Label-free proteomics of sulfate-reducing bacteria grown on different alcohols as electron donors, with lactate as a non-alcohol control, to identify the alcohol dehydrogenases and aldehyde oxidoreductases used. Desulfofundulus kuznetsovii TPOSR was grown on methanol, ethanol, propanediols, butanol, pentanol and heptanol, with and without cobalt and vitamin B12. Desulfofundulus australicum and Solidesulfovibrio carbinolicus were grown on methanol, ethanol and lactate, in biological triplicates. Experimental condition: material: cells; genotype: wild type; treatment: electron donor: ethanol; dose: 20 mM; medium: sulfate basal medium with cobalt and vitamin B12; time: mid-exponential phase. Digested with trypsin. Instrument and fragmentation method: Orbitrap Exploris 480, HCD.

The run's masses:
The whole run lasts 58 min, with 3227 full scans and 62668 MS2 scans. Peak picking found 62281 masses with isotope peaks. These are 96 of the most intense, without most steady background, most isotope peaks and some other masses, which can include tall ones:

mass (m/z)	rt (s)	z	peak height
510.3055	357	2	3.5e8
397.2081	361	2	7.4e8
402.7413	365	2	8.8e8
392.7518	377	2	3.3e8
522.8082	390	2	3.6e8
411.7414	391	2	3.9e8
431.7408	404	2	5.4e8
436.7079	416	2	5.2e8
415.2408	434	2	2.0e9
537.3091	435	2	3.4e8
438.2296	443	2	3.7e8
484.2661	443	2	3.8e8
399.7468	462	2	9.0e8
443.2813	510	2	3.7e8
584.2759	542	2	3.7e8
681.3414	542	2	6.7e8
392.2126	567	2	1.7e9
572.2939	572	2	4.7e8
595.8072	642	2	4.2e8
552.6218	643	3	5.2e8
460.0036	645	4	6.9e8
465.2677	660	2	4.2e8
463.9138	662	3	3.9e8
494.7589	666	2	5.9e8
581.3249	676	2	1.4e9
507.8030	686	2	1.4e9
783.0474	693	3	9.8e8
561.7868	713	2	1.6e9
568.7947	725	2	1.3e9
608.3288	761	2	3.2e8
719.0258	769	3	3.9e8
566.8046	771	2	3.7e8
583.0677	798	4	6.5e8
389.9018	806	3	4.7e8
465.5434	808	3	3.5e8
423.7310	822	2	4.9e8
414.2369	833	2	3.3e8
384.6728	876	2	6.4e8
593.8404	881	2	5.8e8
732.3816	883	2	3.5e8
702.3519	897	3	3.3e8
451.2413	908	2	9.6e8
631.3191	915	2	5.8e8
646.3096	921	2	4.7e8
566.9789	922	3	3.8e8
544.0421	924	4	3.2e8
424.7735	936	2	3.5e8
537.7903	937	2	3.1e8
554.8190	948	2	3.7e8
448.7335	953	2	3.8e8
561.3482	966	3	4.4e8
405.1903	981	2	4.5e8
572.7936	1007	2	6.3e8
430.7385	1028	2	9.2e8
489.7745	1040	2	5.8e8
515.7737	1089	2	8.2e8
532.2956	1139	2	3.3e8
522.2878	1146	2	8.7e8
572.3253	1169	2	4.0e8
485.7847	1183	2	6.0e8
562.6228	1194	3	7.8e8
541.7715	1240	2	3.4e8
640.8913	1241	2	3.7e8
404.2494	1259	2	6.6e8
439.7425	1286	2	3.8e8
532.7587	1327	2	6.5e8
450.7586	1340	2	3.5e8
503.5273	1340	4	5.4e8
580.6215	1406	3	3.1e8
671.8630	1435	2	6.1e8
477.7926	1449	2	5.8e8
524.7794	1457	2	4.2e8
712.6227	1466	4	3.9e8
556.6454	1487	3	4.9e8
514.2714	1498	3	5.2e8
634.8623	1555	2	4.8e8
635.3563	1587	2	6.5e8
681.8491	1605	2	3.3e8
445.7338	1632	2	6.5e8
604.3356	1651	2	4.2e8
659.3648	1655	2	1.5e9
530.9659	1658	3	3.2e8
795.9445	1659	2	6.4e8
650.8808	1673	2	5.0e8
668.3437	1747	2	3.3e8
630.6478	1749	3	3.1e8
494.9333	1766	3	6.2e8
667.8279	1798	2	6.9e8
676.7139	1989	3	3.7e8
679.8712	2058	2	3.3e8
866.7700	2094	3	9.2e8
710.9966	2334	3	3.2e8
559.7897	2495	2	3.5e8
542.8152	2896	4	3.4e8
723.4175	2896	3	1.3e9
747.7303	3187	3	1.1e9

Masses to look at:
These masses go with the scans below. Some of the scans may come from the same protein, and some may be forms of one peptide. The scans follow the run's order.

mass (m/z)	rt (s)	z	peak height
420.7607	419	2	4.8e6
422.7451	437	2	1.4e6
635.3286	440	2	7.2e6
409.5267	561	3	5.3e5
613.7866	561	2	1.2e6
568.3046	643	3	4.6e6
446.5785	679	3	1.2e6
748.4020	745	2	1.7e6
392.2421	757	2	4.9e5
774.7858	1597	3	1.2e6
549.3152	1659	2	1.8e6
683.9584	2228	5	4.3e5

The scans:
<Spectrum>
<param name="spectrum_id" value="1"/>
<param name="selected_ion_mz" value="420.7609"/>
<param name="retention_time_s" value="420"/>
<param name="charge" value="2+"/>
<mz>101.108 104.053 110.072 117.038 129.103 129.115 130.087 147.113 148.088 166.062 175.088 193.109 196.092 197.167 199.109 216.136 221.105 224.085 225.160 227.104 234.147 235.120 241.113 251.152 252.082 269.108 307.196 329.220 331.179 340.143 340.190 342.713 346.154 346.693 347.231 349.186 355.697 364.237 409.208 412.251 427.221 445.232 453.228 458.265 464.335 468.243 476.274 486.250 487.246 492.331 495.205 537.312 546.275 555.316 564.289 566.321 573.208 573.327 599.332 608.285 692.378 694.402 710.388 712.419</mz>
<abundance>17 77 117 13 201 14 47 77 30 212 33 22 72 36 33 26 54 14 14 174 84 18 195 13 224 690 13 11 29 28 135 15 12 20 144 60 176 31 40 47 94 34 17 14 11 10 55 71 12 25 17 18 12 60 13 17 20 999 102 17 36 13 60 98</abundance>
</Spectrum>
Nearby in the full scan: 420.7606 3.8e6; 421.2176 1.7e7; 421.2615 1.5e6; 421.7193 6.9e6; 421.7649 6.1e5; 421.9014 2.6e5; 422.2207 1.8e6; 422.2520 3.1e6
Proposed sequence: no confident match
Seems to contain ions of: MHPELSK [z=2] - 147.11 (y1); 234.15 (y2); 269.11 (b2); 347.23 (y3); 476.27 (y4); 495.21 (b4); 573.33 (y5); 608.29 (b5); 710.39 (y6)

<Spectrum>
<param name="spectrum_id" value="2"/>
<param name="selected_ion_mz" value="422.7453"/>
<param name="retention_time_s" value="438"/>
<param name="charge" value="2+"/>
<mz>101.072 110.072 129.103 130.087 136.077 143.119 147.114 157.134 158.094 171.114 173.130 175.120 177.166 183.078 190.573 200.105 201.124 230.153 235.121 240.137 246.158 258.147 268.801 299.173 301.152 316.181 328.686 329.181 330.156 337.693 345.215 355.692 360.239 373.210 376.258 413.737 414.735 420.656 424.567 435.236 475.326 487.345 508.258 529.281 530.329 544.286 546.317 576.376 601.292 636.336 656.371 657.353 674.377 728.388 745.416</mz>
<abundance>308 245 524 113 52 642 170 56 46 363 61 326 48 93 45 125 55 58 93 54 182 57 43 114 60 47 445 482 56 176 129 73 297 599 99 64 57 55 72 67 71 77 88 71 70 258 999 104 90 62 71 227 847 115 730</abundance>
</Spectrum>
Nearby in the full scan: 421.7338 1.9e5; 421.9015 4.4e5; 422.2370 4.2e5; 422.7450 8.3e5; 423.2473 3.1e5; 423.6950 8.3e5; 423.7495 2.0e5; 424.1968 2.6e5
Proposed sequence: VAQWGKR, 90%
From: Thioredoxin domain-containing protein (C3Y92_19275, A0A4P6HPN5, Solidesulfovibrio carbinolicus)
Peak labels: 101.07 (imm Q); 143.12 (a2); 158.09 (y1-NH3); 171.11 (b2); 175.12 (y1); 200.11 (int AQ); 299.17 (b3); 329.18 (y5-NH3++); 337.69 (y5++); 360.24 (y3); 373.21 (y6++); 413.74 (p-H2O++); 546.32 (y4); 657.35 (y5-NH3); 674.38 (y5); 728.39 (y6-NH3); 745.42 (y6)

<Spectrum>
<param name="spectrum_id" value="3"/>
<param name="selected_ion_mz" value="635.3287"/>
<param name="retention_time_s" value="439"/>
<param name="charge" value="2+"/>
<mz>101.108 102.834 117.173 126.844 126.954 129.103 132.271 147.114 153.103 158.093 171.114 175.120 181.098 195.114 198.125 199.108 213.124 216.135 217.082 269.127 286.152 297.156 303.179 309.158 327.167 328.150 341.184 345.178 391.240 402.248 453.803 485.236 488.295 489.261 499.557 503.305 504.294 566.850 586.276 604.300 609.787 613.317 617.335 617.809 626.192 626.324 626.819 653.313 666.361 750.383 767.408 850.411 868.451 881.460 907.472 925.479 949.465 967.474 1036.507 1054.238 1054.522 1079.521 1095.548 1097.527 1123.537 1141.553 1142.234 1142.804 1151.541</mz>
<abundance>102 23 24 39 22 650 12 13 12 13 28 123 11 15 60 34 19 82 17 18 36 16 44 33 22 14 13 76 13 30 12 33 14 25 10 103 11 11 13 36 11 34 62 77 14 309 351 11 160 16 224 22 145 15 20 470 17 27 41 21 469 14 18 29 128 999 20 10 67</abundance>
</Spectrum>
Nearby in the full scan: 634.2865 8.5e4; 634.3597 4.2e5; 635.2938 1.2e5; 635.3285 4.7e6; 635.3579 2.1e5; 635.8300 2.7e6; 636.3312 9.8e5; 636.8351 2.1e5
Proposed sequence: KSEGTTYTVQR, 99%
From: Peptidoglycan-binding protein (C3Y92_10180, A0A4P6HK37, Solidesulfovibrio carbinolicus)
Peak labels: 101.11 (a1); 158.09 (y1-NH3); 175.12 (y1); 198.13 (b2-H2O); 199.11 (b2-NH3); 216.14 (b2); 217.08 (int SE); 286.15 (y2-NH3); 303.18 (y2); 327.17 (b3-H2O); 328.15 (b3-NH3); 345.18 (b3); 402.25 (y3); 485.24 (b5-H2O); 604.30 (b6); 626.32 (p-H2O++); 626.82 (p-NH3++); 666.36 (y5); 750.38 (y6-NH3); 767.41 (y6); 868.45 (y7); 907.47 (y8-H2O); 925.48 (y8); 949.47 (b9-H2O); 967.47 (b9); 1036.51 (y9-H2O); 1054.52 (y9); 1123.54 (y10-H2O); 1141.55 (y10)

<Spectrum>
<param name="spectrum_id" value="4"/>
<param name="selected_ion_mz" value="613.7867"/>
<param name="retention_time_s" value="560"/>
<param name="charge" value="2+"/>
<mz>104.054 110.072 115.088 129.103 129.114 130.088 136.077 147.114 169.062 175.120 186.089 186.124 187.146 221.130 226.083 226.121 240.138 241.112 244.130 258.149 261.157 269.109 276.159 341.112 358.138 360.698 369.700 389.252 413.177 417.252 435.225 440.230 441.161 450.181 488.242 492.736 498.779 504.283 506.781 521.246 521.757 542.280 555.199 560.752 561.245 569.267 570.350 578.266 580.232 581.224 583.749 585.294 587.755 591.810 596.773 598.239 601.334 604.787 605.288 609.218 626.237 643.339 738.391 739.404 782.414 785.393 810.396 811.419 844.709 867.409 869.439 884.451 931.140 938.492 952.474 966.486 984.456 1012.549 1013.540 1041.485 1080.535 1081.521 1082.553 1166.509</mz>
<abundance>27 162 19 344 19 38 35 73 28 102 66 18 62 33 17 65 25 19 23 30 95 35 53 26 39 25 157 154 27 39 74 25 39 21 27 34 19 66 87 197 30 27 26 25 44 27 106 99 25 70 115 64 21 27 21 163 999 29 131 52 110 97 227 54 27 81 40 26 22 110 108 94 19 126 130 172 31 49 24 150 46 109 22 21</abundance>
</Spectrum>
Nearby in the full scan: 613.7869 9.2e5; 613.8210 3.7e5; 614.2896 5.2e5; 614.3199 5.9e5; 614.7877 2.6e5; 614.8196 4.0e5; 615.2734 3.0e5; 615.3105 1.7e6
Proposed sequence: ANGDMHPDTLR, 99%
From: Peptidoglycan-binding protein (C3Y92_10180, A0A4P6HK37, Solidesulfovibrio carbinolicus)
Peak labels: 104.05 (imm M); 110.07 (imm H); 129.11 (imm R); 169.06 (b2-NH3); 175.12 (y1); 186.09 (b2); 226.08 (b3-NH3); 241.11 (int MH-CO); 269.11 (int MH); 341.11 (b4-NH3); 358.14 (b4); 360.70 (y6-H2O++); 369.70 (y6++); 389.25 (y3); 435.23 (y7++); 492.74 (y8++); 504.28 (y4); 521.25 (y9++); 569.27 (y10-H2O++); 578.27 (y10++); 598.24 (a6); 601.33 (y5); 604.79 (p-H2O++); 609.22 (b6-NH3); 626.24 (b6); 738.39 (y6); 869.44 (y7); 984.46 (y8); 1041.49 (y9)

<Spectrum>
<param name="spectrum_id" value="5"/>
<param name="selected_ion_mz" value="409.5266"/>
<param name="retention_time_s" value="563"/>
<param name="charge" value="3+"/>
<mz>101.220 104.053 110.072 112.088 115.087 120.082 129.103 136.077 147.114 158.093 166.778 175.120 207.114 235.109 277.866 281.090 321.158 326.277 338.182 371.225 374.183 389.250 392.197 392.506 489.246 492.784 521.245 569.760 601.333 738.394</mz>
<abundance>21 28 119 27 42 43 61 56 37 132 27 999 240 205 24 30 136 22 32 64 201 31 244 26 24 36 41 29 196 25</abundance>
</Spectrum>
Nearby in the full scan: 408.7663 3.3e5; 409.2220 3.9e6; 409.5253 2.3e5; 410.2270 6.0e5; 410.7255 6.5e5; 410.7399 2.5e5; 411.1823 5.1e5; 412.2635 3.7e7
Same neutral mass as scan 4, at another charge and at about the same time. Shared peaks include that scan's y1, y3, y5, y6 and y9++.
Proposed sequence: ANGDMHPDTLR, 99%
From: Peptidoglycan-binding protein (C3Y92_10180, A0A4P6HK37, Solidesulfovibrio carbinolicus)
Peak labels: 104.05 (imm M); 110.07 (imm H); 112.09 (imm R-NH3); 158.09 (a2); 175.12 (y1); 389.25 (y3); 521.25 (y9++); 569.76 (y10-NH3++); 601.33 (y5); 738.39 (y6)

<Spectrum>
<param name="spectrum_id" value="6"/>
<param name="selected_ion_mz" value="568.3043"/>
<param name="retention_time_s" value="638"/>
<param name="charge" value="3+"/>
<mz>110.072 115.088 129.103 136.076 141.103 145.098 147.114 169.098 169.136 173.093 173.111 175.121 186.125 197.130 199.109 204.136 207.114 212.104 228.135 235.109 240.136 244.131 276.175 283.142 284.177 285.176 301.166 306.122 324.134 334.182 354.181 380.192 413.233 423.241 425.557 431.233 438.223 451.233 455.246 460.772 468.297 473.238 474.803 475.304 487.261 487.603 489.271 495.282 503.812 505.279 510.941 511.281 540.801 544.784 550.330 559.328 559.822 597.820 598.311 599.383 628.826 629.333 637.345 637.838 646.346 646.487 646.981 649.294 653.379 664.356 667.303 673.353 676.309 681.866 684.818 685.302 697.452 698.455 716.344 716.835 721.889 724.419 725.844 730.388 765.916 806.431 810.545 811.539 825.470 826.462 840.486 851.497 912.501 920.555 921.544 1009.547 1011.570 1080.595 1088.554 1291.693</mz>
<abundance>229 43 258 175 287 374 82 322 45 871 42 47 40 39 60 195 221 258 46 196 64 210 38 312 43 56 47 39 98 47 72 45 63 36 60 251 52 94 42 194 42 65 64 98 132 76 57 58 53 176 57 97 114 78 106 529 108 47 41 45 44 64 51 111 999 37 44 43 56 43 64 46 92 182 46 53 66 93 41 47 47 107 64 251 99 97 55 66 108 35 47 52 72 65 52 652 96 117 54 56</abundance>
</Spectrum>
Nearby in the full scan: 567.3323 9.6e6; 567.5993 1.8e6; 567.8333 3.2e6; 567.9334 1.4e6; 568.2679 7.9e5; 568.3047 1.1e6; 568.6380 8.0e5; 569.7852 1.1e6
Proposed sequence: TAAPAPNAPSPVRPGDGK, 99%
From: Peptidoglycan-binding protein (C3Y92_10180, A0A4P6HK37, Solidesulfovibrio carbinolicus)
Peak labels: 129.10 (y1-H2O); 141.10 (int AP-CO); 145.10 (a2); 147.11 (y1); 169.10 (int AP); 169.14 (int PV-CO); 173.09 (b2); 186.13 (y2-H2O); 197.13 (int PV); 204.14 (y2); 212.10 (int PN); 240.14 (int AAP); 244.13 (b3); 283.14 (int APN); 354.18 (int APNA); 413.23 (y8++); 451.23 (int PAPNA); 473.24 (y5); 487.26 (y15+++); 505.28 (y10++); 510.94 (y16+++); 540.80 (y11++); 597.82 (y12++); 629.33 (y6); 637.35 (y13-H2O++); 637.84 (y13-NH3++); 646.35 (y13++); 664.36 (b14++); 673.35 (y14-NH3++); 681.87 (y14++); 721.89 (y15-NH3++); 730.39 (y15++); 765.92 (y16++); 825.47 (y8); 912.50 (y9); 1009.55 (y10); 1080.60 (y11); 1291.69 (y13)

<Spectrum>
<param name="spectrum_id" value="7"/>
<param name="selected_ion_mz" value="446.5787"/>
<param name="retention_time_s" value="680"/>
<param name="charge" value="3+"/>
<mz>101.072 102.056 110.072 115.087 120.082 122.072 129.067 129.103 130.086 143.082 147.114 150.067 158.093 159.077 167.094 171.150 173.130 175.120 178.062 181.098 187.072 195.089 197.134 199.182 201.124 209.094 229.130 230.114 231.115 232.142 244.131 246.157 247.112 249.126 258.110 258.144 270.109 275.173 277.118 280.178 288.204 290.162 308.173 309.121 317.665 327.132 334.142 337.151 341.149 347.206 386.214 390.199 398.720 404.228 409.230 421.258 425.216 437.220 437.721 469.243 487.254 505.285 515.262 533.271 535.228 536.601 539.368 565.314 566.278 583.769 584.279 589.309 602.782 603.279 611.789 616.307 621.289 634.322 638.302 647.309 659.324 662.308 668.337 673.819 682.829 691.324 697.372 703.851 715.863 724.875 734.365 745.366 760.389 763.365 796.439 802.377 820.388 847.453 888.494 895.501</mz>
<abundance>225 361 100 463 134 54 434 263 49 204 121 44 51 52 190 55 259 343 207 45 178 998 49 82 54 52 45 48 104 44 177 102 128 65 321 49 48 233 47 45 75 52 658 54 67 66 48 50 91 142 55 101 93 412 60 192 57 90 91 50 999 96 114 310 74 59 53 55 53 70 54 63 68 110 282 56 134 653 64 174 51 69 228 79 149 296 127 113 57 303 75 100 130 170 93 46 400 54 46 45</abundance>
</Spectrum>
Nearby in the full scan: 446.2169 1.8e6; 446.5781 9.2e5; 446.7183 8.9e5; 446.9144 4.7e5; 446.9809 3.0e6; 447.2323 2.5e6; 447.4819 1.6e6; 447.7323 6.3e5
Proposed sequence: QSQVVVDQHGLK, 50% / something else, 50%
From: FecR protein domain-containing protein (C3Y92_02605, A0A4P6HGU6, Solidesulfovibrio carbinolicus), if the peptide is right
Peak labels: 101.07 (a1); 110.07 (imm H); 129.10 (y1-H2O); 130.09 (y1-NH3); 147.11 (y1); 327.13 (b3-NH3); 390.20 (y7-NH3++); 398.72 (y7++); 425.22 (b4-H2O); 565.31 (y5-NH3); 697.37 (y6); 796.44 (y7); 895.50 (y8)
Apparently also in the isolation window: AGEFPDGAK [z=2] - 129.07 (b2); 258.11 (b3); 275.17 (y3); 487.25 (y5); 634.32 (y6); 763.37 (y7); 820.39 (y8)

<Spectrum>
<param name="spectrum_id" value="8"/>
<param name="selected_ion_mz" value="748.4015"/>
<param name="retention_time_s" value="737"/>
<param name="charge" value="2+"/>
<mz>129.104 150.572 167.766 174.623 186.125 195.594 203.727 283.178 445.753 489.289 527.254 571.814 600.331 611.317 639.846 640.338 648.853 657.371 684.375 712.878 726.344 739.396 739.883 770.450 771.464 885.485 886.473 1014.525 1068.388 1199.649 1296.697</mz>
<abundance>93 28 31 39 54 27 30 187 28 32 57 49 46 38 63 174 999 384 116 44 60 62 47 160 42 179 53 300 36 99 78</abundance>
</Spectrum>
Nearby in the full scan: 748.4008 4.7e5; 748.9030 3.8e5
Proposed sequence: AGAPGKEDLPAAAATR, 99%
From: Thioredoxin domain-containing protein (C3Y92_19275, A0A4P6HPN5, Solidesulfovibrio carbinolicus)
Peak labels: 186.13 (int GK); 283.18 (int PGK); 571.81 (y11++); 600.33 (y12++); 611.32 (b7); 639.85 (y13-H2O++); 640.34 (y7-NH3); 648.85 (y13++); 657.37 (y7); 684.38 (y14++); 712.88 (y15++); 726.34 (b8); 739.40 (p-H2O++); 739.88 (p-NH3++); 770.45 (y8); 885.49 (y9); 1014.53 (y10); 1199.65 (y12); 1296.70 (y13)

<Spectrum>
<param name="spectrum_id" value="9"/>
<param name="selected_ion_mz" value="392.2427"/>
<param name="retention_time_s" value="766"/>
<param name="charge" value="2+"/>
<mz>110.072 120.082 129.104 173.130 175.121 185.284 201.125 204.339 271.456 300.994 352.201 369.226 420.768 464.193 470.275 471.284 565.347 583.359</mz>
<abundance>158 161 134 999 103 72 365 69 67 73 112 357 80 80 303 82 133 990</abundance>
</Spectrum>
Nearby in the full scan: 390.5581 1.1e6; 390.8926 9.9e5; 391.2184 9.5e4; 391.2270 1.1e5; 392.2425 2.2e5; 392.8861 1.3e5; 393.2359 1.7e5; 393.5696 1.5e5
Proposed sequence: TVLTPPR, 80% / something else, 20%
From: Thioredoxin domain-containing protein (C3Y92_19275, A0A4P6HPN5, Solidesulfovibrio carbinolicus), if the peptide is right
Peak labels: 173.13 (a2); 175.12 (y1); 201.13 (b2); 352.20 (y3-NH3); 369.23 (y3); 470.28 (y4); 565.35 (y5-H2O); 583.36 (y5)

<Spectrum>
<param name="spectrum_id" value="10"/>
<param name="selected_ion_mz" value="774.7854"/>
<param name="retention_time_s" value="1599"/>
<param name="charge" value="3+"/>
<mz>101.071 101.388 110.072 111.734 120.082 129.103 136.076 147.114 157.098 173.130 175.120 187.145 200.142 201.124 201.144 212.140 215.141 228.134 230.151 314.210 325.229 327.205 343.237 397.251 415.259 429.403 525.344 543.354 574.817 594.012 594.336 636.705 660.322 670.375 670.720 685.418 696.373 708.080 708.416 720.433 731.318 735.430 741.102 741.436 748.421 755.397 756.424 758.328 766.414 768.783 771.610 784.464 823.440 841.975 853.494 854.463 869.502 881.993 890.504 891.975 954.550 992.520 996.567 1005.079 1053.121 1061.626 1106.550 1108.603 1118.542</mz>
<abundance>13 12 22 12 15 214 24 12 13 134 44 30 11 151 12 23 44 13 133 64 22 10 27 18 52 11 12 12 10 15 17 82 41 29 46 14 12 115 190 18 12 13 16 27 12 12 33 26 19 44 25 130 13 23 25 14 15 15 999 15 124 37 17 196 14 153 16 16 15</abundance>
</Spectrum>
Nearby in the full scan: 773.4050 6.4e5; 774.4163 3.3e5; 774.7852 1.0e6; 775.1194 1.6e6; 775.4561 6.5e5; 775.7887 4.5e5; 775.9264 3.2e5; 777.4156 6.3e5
Proposed sequence: TVLTKPDQAVFLRPQLPGSVR, 99%
From: FecR protein domain-containing protein (C3Y92_02605, A0A4P6HGU6, Solidesulfovibrio carbinolicus)
Peak labels: 101.07 (imm Q); 120.08 (imm F); 173.13 (a2); 175.12 (y1); 187.15 (int LT-CO); 201.12 (b2); 212.14 (int TK-H2O); 215.14 (int LT); 230.15 (int TK); 314.21 (b3); 327.21 (int TKP); 343.24 (int LTK); 397.25 (b4-H2O); 415.26 (b4); 525.34 (b5-H2O); 543.35 (b5); 708.08 (y19+++); 708.42 (y19+++ M+1); 720.43 (y13++); 735.43 (b13++); 741.10 (y20+++); 741.44 (y20+++ M+1); 768.78 (p-H2O+++); 784.46 (y14++); 841.98 (y15++); 853.49 (y8); 881.99 (y16-NH3++); 890.50 (y16++); 954.55 (y17++); 996.57 (y18-NH3++); 1005.08 (y18++); 1061.63 (y19++)

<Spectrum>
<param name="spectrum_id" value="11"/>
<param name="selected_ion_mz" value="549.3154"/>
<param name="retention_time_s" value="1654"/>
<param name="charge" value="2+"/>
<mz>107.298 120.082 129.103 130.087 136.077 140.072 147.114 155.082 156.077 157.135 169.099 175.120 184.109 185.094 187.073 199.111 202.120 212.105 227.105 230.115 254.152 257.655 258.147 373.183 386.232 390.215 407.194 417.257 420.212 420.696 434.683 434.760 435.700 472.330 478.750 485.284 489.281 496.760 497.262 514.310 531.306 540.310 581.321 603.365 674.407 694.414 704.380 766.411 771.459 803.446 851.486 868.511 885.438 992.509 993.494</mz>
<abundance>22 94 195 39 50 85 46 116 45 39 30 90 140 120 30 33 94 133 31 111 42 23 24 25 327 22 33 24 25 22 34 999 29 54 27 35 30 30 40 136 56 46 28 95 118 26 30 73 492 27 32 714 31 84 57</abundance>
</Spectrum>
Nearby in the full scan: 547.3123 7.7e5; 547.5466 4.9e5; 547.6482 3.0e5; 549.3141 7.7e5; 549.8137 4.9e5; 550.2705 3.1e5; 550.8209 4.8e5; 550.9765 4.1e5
Proposed sequence: QTPPAMALLR, 99%
From: Thioredoxin domain-containing protein (C3Y92_19275, A0A4P6HPN5, Solidesulfovibrio carbinolicus)
Peak labels: 169.10 (int PA); 175.12 (y1); 199.11 (int TP); 202.12 (a2); 212.11 (b2-H2O); 230.12 (b2); 386.23 (y7++); 407.19 (b4-NH3); 434.76 (y8++); 472.33 (y4); 485.28 (y9++); 540.31 (p-H2O++); 603.37 (y5); 674.41 (y6); 771.46 (y7); 851.49 (y8-NH3); 868.51 (y8)

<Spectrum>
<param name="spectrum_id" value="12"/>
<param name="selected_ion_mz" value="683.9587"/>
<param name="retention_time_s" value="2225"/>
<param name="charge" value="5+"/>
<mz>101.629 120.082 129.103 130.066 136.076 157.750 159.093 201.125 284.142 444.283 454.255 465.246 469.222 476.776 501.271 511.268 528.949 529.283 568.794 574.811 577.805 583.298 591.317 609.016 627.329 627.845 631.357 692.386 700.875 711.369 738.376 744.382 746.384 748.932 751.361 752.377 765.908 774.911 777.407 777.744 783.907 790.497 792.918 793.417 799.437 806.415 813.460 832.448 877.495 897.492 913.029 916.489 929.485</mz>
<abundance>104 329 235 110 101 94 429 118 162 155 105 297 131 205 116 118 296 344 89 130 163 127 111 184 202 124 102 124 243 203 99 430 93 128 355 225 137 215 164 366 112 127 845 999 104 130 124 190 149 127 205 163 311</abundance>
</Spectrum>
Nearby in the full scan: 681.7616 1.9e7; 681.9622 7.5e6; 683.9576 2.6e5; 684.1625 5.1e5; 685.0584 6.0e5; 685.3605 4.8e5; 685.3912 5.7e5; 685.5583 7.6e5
Proposed sequence: none found

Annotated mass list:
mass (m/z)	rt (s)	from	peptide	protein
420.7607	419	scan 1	unknown	-
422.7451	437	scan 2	VAQWGKR	Thioredoxin domain-containing protein (A0A4P6HPN5)
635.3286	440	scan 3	KSEGTTYTVQR	Peptidoglycan-binding protein (A0A4P6HK37)
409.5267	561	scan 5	ANGDMHPDTLR	Peptidoglycan-binding protein (A0A4P6HK37)
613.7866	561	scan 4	ANGDMHPDTLR	Peptidoglycan-binding protein (A0A4P6HK37)
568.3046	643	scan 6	TAAPAPNAPSPVRPGDGK	Peptidoglycan-binding protein (A0A4P6HK37)
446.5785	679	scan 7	QSQVVVDQHGLK (uncertain)	FecR protein domain-containing protein (A0A4P6HGU6), if the peptide is right
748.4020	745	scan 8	AGAPGKEDLPAAAATR	Thioredoxin domain-containing protein (A0A4P6HPN5)
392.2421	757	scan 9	TVLTPPR (uncertain)	Thioredoxin domain-containing protein (A0A4P6HPN5), if the peptide is right
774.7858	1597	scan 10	TVLTKPDQAVFLRPQLPGSVR	FecR protein domain-containing protein (A0A4P6HGU6)
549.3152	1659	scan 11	QTPPAMALLR	Thioredoxin domain-containing protein (A0A4P6HPN5)
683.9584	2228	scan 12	unknown	-

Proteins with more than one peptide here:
- Scans 2, 8 and 11: 3 peptides of Thioredoxin domain-containing protein (C3Y92_19275, A0A4P6HPN5, Solidesulfovibrio carbinolicus). These scans cover residues 72-87, 688-694 and 707-716 of its 771 residues. Scan 9 may belong here too.
- Scans 3, 4, 5 and 6: 3 peptides of Peptidoglycan-binding protein (C3Y92_10180, A0A4P6HK37, Solidesulfovibrio carbinolicus). These scans cover residues 85-102, 153-163 and 184-194 of its 205 residues.